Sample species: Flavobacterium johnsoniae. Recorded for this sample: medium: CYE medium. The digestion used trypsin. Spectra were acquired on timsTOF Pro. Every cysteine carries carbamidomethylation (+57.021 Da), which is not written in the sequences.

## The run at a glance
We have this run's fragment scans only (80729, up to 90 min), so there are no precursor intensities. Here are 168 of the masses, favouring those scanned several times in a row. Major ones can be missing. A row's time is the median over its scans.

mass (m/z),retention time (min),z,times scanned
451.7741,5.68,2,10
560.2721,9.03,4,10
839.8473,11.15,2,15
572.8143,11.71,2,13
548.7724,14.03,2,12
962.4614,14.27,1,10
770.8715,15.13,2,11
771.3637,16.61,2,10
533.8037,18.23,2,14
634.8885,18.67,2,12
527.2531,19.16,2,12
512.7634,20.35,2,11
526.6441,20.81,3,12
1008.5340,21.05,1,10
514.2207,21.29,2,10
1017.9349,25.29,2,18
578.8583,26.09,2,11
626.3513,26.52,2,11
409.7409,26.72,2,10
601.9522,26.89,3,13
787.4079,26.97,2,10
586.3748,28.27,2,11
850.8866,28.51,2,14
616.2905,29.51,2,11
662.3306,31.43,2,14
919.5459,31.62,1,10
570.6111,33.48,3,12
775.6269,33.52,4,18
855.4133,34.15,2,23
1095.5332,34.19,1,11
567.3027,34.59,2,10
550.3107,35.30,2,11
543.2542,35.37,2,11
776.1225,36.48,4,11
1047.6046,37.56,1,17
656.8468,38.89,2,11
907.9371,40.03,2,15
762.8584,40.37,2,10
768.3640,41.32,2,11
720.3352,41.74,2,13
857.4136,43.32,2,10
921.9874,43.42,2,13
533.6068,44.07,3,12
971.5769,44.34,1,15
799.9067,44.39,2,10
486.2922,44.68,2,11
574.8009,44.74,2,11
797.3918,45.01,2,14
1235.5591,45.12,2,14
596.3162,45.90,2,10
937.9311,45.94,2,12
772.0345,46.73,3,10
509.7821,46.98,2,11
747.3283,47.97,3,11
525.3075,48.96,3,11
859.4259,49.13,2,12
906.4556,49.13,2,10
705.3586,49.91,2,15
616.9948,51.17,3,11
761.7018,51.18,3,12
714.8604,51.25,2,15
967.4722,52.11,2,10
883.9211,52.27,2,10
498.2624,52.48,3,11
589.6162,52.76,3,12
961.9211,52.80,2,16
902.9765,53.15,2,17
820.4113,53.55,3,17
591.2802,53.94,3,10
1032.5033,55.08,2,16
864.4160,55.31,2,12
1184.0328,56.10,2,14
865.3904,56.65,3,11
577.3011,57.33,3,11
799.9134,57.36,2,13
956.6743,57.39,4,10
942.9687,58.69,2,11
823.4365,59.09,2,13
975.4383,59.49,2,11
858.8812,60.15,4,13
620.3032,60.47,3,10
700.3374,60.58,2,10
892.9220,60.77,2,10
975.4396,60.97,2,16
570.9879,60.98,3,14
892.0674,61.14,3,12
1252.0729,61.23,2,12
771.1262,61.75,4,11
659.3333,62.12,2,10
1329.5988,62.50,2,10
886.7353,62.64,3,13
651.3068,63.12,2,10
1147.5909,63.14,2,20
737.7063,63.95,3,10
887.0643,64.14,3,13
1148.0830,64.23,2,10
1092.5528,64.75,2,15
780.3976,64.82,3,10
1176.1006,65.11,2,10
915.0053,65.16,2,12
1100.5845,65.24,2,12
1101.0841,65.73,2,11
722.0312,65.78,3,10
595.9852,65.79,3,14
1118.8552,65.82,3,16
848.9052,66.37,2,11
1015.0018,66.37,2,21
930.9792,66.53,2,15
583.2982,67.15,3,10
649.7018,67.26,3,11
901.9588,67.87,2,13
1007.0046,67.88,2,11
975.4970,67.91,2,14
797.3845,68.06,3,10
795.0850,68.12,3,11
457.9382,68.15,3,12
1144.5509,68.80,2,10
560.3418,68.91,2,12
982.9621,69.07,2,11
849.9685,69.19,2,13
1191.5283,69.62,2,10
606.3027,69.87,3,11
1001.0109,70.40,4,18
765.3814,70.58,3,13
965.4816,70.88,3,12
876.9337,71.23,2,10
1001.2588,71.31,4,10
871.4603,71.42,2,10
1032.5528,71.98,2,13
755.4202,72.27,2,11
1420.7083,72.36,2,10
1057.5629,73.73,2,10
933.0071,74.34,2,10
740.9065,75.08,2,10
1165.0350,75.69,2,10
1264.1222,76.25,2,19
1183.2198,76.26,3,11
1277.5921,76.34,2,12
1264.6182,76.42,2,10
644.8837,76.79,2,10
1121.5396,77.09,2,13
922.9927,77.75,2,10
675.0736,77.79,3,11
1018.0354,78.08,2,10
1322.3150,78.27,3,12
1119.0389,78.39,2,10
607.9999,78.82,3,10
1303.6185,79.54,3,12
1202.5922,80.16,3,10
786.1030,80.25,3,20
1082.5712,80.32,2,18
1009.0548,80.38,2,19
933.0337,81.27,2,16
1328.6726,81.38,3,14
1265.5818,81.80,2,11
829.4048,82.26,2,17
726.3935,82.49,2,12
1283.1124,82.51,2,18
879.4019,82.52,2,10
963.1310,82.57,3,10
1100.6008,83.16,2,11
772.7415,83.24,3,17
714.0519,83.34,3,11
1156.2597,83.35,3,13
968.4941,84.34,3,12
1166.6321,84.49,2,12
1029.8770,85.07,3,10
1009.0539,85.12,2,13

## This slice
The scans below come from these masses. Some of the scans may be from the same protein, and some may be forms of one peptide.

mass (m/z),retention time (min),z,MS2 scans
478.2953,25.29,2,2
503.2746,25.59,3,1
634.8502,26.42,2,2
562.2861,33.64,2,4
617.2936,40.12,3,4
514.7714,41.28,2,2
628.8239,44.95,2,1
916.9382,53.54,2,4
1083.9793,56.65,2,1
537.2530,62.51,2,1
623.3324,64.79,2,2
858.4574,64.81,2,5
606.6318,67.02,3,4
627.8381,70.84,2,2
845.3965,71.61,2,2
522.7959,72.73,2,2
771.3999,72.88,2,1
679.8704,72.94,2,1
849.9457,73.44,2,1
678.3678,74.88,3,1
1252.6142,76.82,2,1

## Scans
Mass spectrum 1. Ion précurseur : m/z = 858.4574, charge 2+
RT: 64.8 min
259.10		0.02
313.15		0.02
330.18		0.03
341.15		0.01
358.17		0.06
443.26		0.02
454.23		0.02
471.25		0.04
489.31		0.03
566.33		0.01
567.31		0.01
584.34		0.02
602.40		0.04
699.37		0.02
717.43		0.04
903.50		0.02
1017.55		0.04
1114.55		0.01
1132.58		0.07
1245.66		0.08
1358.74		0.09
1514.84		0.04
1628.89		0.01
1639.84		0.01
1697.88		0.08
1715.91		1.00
Rank 1: SNGVILDNWDLSVKR
Assignment confidence: 99%
Peak labels: b3 = 259.10 | a4 = 330.18 | b4-NH3 = 341.15 | b4 = 358.17 | a5 = 443.26 | b5-NH3 = 454.23 | b5 = 471.25 | y4 = 489.31 | b6-H2O = 566.33 | b6-NH3 = 567.31 | b6 = 584.34 | y5 = 602.40 | b7 = 699.37 | y6 = 717.43 | y7 = 903.50 | y8 = 1017.55 | y9-H2O = 1114.55 | y9 = 1132.58 | y10 = 1245.66 | y11 = 1358.74 | y13 = 1514.84 | y14 = 1628.89 | p = 1715.91

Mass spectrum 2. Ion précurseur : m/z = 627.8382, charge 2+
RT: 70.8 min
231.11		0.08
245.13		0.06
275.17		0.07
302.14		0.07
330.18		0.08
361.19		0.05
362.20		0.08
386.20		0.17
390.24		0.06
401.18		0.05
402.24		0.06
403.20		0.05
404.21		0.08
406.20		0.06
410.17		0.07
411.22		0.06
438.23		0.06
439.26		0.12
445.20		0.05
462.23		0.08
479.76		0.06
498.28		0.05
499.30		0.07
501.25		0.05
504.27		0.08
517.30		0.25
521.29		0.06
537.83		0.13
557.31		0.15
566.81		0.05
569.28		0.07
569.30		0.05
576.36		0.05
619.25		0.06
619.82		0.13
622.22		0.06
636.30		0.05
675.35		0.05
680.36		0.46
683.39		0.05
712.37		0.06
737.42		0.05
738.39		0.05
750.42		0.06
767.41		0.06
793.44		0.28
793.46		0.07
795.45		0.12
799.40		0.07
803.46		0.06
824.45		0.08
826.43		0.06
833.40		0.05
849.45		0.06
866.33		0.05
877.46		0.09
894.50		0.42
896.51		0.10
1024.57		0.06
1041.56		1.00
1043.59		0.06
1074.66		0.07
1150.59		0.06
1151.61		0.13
Rank 1: NVFTLYLEQK
Assignment confidence: 99%
Peak labels: y2 = 275.17 | b3 = 361.19 | y3-H2O = 386.20 | int LYL = 390.24 | y3 = 404.21 | b4-NH3 = 445.20 | b4 = 462.23 | y4 = 517.30 | b5-H2O = 557.31 | y5 = 680.36 | b6 = 738.39 | y6 = 793.44 | y7-NH3 = 877.46 | y7 = 894.50 | y8 = 1041.56

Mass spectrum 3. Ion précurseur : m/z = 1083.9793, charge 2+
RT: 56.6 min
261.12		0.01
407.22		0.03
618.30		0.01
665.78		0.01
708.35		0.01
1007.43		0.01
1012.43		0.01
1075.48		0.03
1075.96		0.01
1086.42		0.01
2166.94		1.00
Rank 1: KPDFECMVEGHTDDVPYK
Assignment confidence: 60%
Next best: something else [40%]
Peak labels: y3 = 407.22 | b11^2+ = 665.78 | b8 = 1007.43 | p-NH3^2+ = 1075.48 | p = 2166.94

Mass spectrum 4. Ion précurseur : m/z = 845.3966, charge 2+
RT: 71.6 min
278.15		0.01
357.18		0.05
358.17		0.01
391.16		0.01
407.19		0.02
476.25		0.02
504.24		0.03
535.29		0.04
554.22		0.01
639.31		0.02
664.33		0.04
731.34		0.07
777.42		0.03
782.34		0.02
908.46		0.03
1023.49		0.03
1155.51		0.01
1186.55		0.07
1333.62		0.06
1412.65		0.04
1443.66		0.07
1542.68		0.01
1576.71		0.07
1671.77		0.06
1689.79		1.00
Rank 1: IDQFYDMIEKEMK
Assignment confidence: 99%
Peak labels: y2 = 278.15 | b3 = 357.18 | int DQF = 391.16 | y3 = 407.19 | a4 = 476.25 | b4 = 504.24 | y4 = 535.29 | int DQFY = 554.22 | y5 = 664.33 | y11^2+ = 731.34 | y6 = 777.42 | b6 = 782.34 | y7 = 908.46 | y8 = 1023.49 | b9 = 1155.51 | y9 = 1186.55 | y10 = 1333.62 | b11 = 1412.65 | y11-H2O = 1443.66 | y12 = 1576.71 | p = 1689.79

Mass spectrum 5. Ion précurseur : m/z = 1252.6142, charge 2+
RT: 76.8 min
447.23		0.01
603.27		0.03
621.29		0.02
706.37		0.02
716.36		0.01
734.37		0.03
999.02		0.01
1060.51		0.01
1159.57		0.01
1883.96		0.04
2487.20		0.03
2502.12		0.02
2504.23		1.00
Rank 1: AEGSYILPDNVPANEFLNLEGNK
Assignment confidence: 90%
Peak labels: y4 = 447.23 | b6-H2O = 603.27 | b6 = 621.29 | b7-H2O = 716.36 | b7 = 734.37 | y18^2+ = 999.02 | b10 = 1060.51 | b11 = 1159.57 | y17 = 1883.96 | p = 2504.23

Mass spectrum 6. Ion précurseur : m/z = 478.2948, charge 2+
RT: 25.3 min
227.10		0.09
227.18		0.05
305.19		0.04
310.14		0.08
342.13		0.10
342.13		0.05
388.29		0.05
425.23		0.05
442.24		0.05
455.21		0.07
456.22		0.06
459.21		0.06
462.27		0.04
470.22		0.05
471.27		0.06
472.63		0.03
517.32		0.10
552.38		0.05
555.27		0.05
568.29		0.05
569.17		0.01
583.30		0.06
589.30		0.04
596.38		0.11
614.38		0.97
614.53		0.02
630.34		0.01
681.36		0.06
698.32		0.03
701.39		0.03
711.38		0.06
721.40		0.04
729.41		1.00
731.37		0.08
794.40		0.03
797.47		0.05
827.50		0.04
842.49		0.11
Rank 1: LLDPELKK
Assignment confidence: 99%
Peak labels: int DPE = 342.13 | y3 = 388.29 | int LDPE = 455.21 | b5 = 568.29 | y5-H2O = 596.38 | y5 = 614.38 | y6 = 729.41 | y7 = 842.49

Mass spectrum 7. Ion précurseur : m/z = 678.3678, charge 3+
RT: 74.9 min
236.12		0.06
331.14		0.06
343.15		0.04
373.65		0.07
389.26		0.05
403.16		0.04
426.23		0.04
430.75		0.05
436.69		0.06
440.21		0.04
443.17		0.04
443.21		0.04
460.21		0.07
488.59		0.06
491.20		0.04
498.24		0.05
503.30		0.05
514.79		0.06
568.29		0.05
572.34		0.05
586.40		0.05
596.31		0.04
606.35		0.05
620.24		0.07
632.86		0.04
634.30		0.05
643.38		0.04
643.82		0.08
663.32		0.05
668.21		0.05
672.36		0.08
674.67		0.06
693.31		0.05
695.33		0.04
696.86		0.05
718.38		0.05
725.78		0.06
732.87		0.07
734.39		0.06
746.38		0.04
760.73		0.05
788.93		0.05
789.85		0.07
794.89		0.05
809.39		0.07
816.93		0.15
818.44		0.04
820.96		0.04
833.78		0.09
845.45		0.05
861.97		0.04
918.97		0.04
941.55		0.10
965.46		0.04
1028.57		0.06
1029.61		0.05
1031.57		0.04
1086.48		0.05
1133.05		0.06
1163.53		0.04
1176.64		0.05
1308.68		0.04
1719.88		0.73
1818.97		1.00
Rank 1: TIVSGIAESFSPEEIIGKR
Assignment confidence: 90%
Peak labels: y9^2+ = 514.79 | y5 = 586.40 | p-H2O^3+ = 672.36 | y15^2+ = 816.93 | y8 = 941.55 | y9 = 1028.57 | y16 = 1719.88 | y17 = 1818.97

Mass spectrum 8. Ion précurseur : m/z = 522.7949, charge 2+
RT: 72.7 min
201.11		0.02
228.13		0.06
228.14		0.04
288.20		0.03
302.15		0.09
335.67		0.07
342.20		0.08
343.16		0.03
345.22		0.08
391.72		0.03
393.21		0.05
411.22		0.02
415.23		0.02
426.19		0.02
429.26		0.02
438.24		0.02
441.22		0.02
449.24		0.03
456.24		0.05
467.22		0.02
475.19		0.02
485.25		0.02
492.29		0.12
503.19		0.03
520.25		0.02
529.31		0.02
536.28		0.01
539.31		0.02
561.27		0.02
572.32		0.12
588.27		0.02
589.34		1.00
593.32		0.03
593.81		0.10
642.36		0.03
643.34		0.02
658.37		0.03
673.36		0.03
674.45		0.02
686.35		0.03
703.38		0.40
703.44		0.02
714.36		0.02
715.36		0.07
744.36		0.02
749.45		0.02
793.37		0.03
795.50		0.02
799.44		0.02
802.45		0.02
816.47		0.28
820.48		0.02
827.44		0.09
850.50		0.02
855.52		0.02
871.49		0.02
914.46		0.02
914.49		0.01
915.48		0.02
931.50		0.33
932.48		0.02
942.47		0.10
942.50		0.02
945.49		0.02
Rank 1: IDLNPFGIR
Assignment confidence: 99%
Peak labels: y2 = 288.20 | int PFG = 302.15 | b3 = 342.20 | int DLN = 343.16 | y3 = 345.22 | b4-H2O = 438.24 | b4 = 456.24 | y4 = 492.29 | b5-NH3 = 536.28 | y5-NH3 = 572.32 | y5 = 589.34 | y6-NH3 = 686.35 | y6 = 703.38 | y7-NH3 = 799.44 | y7 = 816.47 | y8-NH3 = 914.46 | y8 = 931.50

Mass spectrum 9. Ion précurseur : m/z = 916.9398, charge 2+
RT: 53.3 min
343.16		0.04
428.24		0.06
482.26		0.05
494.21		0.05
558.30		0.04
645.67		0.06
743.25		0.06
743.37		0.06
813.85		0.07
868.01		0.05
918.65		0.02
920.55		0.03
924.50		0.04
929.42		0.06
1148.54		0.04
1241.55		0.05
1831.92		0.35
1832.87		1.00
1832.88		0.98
Rank 1: LKDAFEEAGEGFGATYK
Assignment confidence: 90%
Peak labels: b4 = 428.24 | y4 = 482.26 | y7 = 743.37 | y9 = 929.42 | y12-NH3 = 1241.55 | p = 1832.87

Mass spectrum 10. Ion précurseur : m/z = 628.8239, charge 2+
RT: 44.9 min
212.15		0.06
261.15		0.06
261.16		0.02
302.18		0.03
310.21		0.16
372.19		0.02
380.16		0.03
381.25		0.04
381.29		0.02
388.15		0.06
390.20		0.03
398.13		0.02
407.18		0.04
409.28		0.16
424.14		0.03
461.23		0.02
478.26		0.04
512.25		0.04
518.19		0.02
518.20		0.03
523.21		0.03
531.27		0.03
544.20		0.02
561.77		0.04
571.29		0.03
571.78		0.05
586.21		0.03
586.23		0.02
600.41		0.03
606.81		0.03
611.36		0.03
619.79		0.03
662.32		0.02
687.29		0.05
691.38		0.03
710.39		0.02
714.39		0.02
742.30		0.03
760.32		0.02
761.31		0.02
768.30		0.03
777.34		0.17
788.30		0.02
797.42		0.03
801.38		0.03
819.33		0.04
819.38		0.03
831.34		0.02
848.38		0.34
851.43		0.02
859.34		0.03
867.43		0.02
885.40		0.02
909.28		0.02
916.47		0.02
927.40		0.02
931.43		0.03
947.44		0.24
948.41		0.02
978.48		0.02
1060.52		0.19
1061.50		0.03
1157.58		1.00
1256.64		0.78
Rank 1: VPLVANDSAENK
Assignment confidence: 99%
Peak labels: y2 = 261.16 | b3 = 310.21 | y3-H2O = 372.19 | y7-H2O^2+ = 380.16 | int PLVA = 381.25 | int ANDS = 388.15 | y3 = 390.20 | b4 = 409.28 | y4 = 461.23 | b7-H2O = 691.38 | y7-NH3 = 760.32 | y7 = 777.34 | y8-NH3 = 831.34 | y8 = 848.38 | y9 = 947.44 | b10-H2O = 978.48 | y10 = 1060.52 | y11 = 1157.58 | p = 1256.64

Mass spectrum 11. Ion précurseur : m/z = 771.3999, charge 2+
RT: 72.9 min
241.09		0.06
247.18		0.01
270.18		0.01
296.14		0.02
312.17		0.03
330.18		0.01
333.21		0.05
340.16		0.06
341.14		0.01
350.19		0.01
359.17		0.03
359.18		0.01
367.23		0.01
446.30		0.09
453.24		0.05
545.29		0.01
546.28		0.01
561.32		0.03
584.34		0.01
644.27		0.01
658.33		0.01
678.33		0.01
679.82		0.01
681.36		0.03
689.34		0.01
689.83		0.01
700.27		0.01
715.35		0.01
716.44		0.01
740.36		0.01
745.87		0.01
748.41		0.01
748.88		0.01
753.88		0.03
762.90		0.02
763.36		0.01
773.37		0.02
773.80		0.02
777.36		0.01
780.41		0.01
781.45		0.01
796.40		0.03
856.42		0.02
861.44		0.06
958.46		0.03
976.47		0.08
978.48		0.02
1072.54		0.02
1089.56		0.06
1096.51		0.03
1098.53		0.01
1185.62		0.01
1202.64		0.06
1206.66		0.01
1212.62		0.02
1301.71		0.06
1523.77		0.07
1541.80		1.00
Rank 1: S[Dehydrated]NGVILDNWDLSVK
Assignment confidence: 85%
Next best: something else [15%]
Peak labels: b3 = 241.09 | a4 = 312.17 | y3 = 333.21 | b4 = 340.16 | y4 = 446.30 | b5 = 453.24 | y9^2+ = 545.29 | y5 = 561.32 | b7 = 681.36 | p-NH3^2+ = 762.90 | y7 = 861.44 | y8-H2O = 958.46 | y8 = 976.47 | y9-NH3 = 1072.54 | y9 = 1089.56 | b10 = 1096.51 | y10-NH3 = 1185.62 | y10 = 1202.64 | y11 = 1301.71 | p = 1541.80

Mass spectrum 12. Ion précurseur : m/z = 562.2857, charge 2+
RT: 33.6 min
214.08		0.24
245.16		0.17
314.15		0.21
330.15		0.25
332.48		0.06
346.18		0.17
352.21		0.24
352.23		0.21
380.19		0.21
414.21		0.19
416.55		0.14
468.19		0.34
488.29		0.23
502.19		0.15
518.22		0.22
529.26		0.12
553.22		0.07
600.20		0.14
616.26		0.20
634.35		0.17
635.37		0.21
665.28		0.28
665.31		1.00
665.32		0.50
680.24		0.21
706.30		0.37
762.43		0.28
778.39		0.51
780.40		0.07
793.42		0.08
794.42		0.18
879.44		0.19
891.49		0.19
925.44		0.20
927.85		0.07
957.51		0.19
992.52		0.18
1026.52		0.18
Rank 1: MTLISTDNTK
Assignment confidence: 90%
Peak labels: b3 = 346.18 | y6 = 665.31 | y7 = 778.39 | y9 = 992.52

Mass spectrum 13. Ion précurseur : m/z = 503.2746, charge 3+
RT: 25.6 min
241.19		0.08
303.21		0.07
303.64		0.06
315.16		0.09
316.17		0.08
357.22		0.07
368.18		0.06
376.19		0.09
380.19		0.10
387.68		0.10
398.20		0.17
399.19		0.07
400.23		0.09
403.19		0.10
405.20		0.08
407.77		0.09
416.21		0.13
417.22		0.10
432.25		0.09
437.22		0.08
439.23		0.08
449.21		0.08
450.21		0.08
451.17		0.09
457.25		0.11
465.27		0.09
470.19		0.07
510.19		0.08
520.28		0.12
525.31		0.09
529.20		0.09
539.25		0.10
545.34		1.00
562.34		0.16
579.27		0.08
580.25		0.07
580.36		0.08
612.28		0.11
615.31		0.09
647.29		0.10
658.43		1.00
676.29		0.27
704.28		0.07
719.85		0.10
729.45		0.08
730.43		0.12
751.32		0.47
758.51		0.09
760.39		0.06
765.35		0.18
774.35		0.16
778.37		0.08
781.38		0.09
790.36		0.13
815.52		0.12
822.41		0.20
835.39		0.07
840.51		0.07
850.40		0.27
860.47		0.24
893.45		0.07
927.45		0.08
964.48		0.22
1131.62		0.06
Rank 1: INTSYGDILAELAK
Assignment confidence: 60%
Next best: something else [40%]
Peak labels: b4-H2O = 398.20 | b4-NH3 = 399.19 | b4 = 416.21 | y9^2+ = 465.27 | b5 = 579.27 | b7 = 751.32

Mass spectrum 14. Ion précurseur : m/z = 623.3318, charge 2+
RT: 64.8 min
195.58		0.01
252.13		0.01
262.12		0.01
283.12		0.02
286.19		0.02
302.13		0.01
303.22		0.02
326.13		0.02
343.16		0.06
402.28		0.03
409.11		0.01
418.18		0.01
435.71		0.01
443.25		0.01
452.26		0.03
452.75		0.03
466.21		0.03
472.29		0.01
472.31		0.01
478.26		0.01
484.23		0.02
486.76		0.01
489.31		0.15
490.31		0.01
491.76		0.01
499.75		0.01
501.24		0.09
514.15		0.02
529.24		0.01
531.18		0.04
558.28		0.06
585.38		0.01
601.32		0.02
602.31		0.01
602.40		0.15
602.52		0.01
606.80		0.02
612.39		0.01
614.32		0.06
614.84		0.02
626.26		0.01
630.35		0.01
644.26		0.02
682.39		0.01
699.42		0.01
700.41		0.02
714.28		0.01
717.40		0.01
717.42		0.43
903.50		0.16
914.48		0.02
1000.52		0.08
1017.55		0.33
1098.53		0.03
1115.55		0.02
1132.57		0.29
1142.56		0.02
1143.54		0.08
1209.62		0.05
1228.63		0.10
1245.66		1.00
Relative to scan 1, the neutral mass is about 470.25 Da lighter. Shared peaks include that scan's y4, y5, y6, y7, y8 and y9.
Rank 1: LDNWDLSVKR
Assignment confidence: 99%
Peak labels: y2-NH3 = 286.19 | y2 = 303.22 | b3-NH3 = 326.13 | b3 = 343.16 | y3 = 402.28 | y7-H2O^2+ = 443.25 | y7^2+ = 452.26 | y4-NH3 = 472.29 | y4 = 489.31 | a4 = 501.24 | b4 = 529.24 | int DNWD = 531.18 | y9-NH3^2+ = 558.28 | y5-NH3 = 585.38 | y5 = 602.40 | p-H2O^2+ = 614.32 | b5-H2O = 626.26 | b5 = 644.26 | y6-H2O = 699.42 | y6-NH3 = 700.41 | y6 = 717.42 | y7 = 903.50 | y8-NH3 = 1000.52 | y8 = 1017.55 | y9-NH3 = 1115.55 | y9 = 1132.57 | p = 1245.66

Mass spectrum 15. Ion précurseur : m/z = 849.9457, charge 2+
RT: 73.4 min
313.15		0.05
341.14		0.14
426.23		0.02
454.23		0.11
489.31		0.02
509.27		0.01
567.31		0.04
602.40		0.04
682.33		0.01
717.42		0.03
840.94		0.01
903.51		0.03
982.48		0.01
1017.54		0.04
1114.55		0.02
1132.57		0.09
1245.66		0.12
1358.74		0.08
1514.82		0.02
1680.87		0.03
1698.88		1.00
Compared with scan 1, this peptide measures about 17.02 Da lighter. Shared peaks include that scan's y5, y6, y7, y8, y9, y10, y11 and y13. Moved by the same mass: scan 1's b4 to 341.14, b5 to 454.23, b6 to 567.31, b7 to 682.33.
Rank 1: SN[Ammonia-loss]GVILDNWDLSVKR
Assignment confidence: 75%
Next best: something else [25%]
Peak labels: a4 = 313.15 | b4 = 341.14 | a5 = 426.23 | b5 = 454.23 | y4 = 489.31 | y8^2+ = 509.27 | b6 = 567.31 | y5 = 602.40 | b7 = 682.33 | y6 = 717.42 | p-H2O^2+ = 840.94 | y7 = 903.51 | y8 = 1017.54 | y9-H2O = 1114.55 | y9 = 1132.57 | y10 = 1245.66 | y11 = 1358.74 | y13 = 1514.82 | p = 1698.88

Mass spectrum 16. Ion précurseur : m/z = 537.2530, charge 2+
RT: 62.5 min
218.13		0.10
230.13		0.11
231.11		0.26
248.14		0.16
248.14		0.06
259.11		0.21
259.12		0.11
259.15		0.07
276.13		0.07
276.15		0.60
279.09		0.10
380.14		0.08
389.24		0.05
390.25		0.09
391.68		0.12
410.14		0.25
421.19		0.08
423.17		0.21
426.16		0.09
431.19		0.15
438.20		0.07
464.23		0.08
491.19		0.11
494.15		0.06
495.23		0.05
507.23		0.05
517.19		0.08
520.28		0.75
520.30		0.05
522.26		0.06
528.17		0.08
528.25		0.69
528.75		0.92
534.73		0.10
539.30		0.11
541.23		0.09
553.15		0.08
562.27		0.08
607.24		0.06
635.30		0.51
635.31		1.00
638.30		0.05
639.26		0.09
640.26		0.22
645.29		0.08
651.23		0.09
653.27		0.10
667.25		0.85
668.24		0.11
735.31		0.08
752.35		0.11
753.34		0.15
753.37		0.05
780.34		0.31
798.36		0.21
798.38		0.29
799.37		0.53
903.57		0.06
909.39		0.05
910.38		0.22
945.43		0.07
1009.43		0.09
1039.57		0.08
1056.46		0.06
Rank 1: QFYDMIEK
Assignment confidence: 99%
Peak labels: a2 = 248.14 | b2-NH3 = 259.11 | y2-NH3 = 259.12 | b2 = 276.13 | y2 = 276.15 | int YD = 279.09 | y3 = 389.24 | int YDM = 410.14 | int FYD = 426.16 | y4 = 520.28 | p-H2O^2+ = 528.25 | y5 = 635.31 | b5-H2O = 667.25 | b5-NH3 = 668.24 | b6-H2O = 780.34 | b7-H2O = 909.39 | y7 = 945.43

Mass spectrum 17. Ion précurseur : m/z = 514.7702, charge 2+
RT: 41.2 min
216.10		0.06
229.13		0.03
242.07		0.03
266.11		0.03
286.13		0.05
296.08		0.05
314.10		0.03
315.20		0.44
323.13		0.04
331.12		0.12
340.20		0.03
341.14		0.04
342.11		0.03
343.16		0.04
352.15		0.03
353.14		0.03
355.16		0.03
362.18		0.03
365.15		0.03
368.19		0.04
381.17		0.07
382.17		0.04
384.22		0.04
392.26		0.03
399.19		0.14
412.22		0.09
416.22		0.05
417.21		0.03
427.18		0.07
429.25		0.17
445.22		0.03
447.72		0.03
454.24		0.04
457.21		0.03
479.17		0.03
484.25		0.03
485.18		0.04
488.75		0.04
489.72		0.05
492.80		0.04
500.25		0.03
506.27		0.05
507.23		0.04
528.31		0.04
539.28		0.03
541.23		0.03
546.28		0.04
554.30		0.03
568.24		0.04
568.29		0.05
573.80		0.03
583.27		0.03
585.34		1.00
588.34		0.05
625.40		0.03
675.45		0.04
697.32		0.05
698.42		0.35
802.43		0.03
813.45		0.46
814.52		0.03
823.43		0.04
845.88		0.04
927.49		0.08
Rank 1: TNDLGVNPAK
Assignment confidence: 99%
Peak labels: b2 = 216.10 | b3-NH3 = 314.10 | y3 = 315.20 | b3 = 331.12 | int NDL = 343.16 | int LGVN = 384.22 | y4-NH3 = 412.22 | b4-NH3 = 427.18 | y4 = 429.25 | y5 = 528.31 | b6-NH3 = 583.27 | y6 = 585.34 | b7-NH3 = 697.32 | y7 = 698.42 | y8 = 813.45 | y9 = 927.49

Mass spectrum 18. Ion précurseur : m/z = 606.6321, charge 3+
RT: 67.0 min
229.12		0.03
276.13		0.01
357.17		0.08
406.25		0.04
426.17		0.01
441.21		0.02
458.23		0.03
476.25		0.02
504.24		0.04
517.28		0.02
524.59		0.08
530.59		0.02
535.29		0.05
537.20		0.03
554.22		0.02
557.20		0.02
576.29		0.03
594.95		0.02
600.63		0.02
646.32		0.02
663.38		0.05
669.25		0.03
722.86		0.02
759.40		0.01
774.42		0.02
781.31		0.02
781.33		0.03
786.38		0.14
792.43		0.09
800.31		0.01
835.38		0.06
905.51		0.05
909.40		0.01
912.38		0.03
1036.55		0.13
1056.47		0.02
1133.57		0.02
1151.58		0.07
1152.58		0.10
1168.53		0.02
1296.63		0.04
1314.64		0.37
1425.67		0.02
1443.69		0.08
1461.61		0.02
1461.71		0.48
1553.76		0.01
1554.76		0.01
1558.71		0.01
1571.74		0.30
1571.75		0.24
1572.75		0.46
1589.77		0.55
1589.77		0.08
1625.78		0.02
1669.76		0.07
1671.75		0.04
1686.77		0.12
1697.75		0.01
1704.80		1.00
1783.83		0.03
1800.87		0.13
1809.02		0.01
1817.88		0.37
Relative to scan 4, the neutral mass is about 128.10 Da heavier. Recurring here: scan 4's b3 and b4. Shifted by that mass: that scan's y2 to 406.25 (y3 here), y3 to 535.29 (y4 here), y4 to 663.38 (y5 here), y5 to 792.43 (y6 here), y6 to 905.51 (y7 here).
Rank 1: IDQFYDMIEKEMKK
Assignment confidence: 99%
Peak labels: b2 = 229.12 | int QF = 276.13 | b3 = 357.17 | y3 = 406.25 | a4 = 476.25 | b4 = 504.24 | y4-H2O = 517.28 | y12^3+ = 530.59 | y4 = 535.29 | int DQFY = 554.22 | int FYDM = 557.20 | y9^2+ = 576.29 | p-H2O^3+ = 600.63 | y5 = 663.38 | y6-H2O = 774.42 | y12-H2O^2+ = 786.38 | y6 = 792.43 | y7 = 905.51 | y8 = 1036.55 | y9-H2O = 1133.57 | y9 = 1151.58 | y9 iso1 = 1152.58 | y10-H2O = 1296.63 | y10 = 1314.64 | y11-H2O = 1443.69 | y11 = 1461.71 | y12-H2O = 1571.75 | y12-NH3 = 1572.75 | y12 = 1589.77 | b13 = 1671.75 | y13-H2O = 1686.77 | y13 = 1704.80 | p = 1817.88

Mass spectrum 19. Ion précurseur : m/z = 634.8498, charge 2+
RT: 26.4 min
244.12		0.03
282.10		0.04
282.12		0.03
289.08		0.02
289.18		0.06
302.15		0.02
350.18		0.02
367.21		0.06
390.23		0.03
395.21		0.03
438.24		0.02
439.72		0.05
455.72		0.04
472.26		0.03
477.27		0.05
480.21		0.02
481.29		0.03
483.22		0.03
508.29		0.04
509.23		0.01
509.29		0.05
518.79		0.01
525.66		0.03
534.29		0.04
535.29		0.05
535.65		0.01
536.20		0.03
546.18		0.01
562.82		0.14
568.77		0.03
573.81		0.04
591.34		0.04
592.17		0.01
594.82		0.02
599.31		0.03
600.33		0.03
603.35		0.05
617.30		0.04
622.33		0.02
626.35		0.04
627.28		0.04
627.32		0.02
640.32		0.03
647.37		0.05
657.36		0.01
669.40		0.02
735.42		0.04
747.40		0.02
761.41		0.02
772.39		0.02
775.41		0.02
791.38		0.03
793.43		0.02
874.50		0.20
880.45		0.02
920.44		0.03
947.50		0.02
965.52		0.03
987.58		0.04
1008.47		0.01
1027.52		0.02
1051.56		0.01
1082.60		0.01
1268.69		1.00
Rank 1: SGHIINIGSTAAK
Assignment confidence: 99%
Peak labels: b3 = 282.12 | y3 = 289.18 | a4 = 367.21 | y4 = 390.23 | b4 = 395.21 | y5 = 477.27 | b5 = 508.29 | y6 = 534.29 | y11^2+ = 562.82 | y12^2+ = 591.34 | b6 = 622.33 | p-NH3^2+ = 626.35 | y7 = 647.37 | b7 = 735.42 | y8 = 761.41 | b8-NH3 = 775.41 | y9 = 874.50 | y10 = 987.58 | b11 = 1051.56 | p = 1268.69

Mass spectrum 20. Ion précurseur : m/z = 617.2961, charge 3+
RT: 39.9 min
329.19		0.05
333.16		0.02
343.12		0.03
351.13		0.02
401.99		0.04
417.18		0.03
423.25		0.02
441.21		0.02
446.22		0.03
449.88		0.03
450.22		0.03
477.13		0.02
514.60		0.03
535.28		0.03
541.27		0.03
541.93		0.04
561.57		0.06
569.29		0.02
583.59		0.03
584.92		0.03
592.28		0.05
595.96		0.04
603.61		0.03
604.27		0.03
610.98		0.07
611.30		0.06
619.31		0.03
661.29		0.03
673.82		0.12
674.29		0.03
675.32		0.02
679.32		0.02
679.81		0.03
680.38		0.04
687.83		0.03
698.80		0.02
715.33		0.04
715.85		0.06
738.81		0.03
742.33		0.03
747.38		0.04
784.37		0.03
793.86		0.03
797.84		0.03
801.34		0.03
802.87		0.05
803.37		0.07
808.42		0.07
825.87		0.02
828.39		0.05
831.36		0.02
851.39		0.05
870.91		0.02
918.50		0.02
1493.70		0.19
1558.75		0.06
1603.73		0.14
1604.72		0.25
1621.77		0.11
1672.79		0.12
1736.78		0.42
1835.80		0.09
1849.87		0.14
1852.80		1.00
Relative to scan 18, this peptide measures about 31.99 Da heavier. Shifted by that mass, divided by the ion's charge: that scan's y9^2+ to 592.28, y11 to 1493.70, y12 to 1621.77, y13 to 1736.78.
Rank 1: IDQFYDM[Oxidation]IEKEM[Oxidation]KK
Assignment confidence: 90%
Peak labels: y9^2+ = 592.28 | p-CH4SO^3+ = 595.96 | p-H2O^3+ = 611.30 | y10^2+ = 673.82 | y12-NH3^2+ = 802.87 | y12-NH3^2+ iso1 = 803.37 | y6 = 808.42 | y11 = 1493.70 | y12-H2O = 1603.73 | y12-NH3 = 1604.72 | y12 = 1621.77 | y13-CH4SO = 1672.79 | y13 = 1736.78 | p = 1849.87

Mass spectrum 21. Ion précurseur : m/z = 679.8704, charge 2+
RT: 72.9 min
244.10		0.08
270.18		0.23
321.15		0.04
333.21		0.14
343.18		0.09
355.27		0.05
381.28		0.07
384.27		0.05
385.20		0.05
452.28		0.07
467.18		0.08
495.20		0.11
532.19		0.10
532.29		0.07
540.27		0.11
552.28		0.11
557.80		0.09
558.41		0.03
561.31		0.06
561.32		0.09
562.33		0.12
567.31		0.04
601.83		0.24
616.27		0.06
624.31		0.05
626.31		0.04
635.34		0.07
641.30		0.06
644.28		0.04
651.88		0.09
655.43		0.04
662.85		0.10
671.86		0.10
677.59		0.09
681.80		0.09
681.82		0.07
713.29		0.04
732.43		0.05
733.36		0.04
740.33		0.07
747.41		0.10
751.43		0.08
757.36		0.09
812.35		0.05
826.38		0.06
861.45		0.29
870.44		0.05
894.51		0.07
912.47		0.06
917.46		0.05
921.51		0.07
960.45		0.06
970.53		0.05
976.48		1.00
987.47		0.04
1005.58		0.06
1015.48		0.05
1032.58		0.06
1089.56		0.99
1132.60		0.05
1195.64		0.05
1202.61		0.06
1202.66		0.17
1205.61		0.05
Compared with scan 11, this peptide measures about 183.06 Da lighter. The peaks in common include scan 11's y3, y5, y7, y8, y9 and y10. Moved by the same mass: that scan's b5 to 270.18 (b3 here).
Rank 1: GVILDNWDLSVK
Assignment confidence: 99%
Peak labels: b3 = 270.18 | y3 = 333.21 | y5 = 561.32 | y10^2+ = 601.83 | y6 = 747.41 | y7 = 861.45 | y8 = 976.48 | y9 = 1089.56 | y10 = 1202.66

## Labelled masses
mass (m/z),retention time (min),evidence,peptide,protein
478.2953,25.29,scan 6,LLDPELKK,menA
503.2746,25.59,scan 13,INTSYGDILAELAK (uncertain),"murB, if the peptide is right"
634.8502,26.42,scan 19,SGHIINIGSTAAK,NADP-dependent 3-hydroxy acid dehydrogenase YdfG (A0A1M5S394)
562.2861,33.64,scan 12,MTLISTDNTK,Ferric uptake regulation protein (A0A1M5PTG4)
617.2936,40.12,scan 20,IDQFYDM[Oxidation]IEKEM[Oxidation]KK,Chemotaxis protein MotB (A0A1M5SNU0)
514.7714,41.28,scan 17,TNDLGVNPAK,Chemotaxis protein MotB (A0A1M5SNU0)
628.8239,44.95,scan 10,VPLVANDSAENK,Chemotaxis protein MotB (A0A1M5SNU0)
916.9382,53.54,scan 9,LKDAFEEAGEGFGATYK,"Metal-dependent hydrolase, endonuclease/exonuclease/phosphatase family (A0A1M5KTS8)"
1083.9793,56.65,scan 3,KPDFECMVEGHTDDVPYK (uncertain),"Chemotaxis protein MotB (A0A1M5SNU0), if the peptide is right"
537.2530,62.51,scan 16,QFYDMIEK,Chemotaxis protein MotB (A0A1M5SNU0)
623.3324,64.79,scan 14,LDNWDLSVKR,Chemotaxis protein MotB (A0A1M5SNU0)
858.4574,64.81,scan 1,SNGVILDNWDLSVKR,Chemotaxis protein MotB (A0A1M5SNU0)
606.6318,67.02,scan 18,IDQFYDMIEKEMKK,Chemotaxis protein MotB (A0A1M5SNU0)
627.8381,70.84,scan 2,NVFTLYLEQK,Ferric uptake regulation protein (A0A1M5PTG4)
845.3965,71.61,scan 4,IDQFYDMIEKEMK,Chemotaxis protein MotB (A0A1M5SNU0)
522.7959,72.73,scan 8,IDLNPFGIR,NADP-dependent 3-hydroxy acid dehydrogenase YdfG (A0A1M5S394)
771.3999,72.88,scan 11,S[Dehydrated]NGVILDNWDLSVK,Chemotaxis protein MotB (A0A1M5SNU0)
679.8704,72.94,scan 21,GVILDNWDLSVK,Chemotaxis protein MotB (A0A1M5SNU0)
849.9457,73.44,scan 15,SN[Ammonia-loss]GVILDNWDLSVKR (uncertain),"Chemotaxis protein MotB (A0A1M5SNU0), if the peptide is right"
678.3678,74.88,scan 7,TIVSGIAESFSPEEIIGKR,metG
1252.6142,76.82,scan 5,AEGSYILPDNVPANEFLNLEGNK,metG

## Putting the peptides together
- Scans 1, 4, 10, 11, 14, 16, 17, 18, 20 and 21: 9 peptides of Chemotaxis protein MotB (SAMN05444388_11065, A0A1M5SNU0). These scans cover residues 194-208, 217-226, 236-247 and 261-274 of its 277 residues. Scans 3 and 15 may belong here too.
- Scans 2 and 12: 2 peptides of Ferric uptake regulation protein (SAMN05444388_10640, A0A1M5PTG4). These scans cover residues 1-10 and 17-26 of its 152 residues.
- Scans 5 and 7: 2 peptides of Methionine--tRNA ligase (metG, A5FLM7). These scans cover residues 314-336 and 646-664 of its 711 residues.
- Scans 8 and 19: 2 peptides of NADP-dependent 3-hydroxy acid dehydrogenase YdfG (SAMN05444388_109101, A0A1M5S394). These scans cover residues 130-142 and 167-175 of its 250 residues.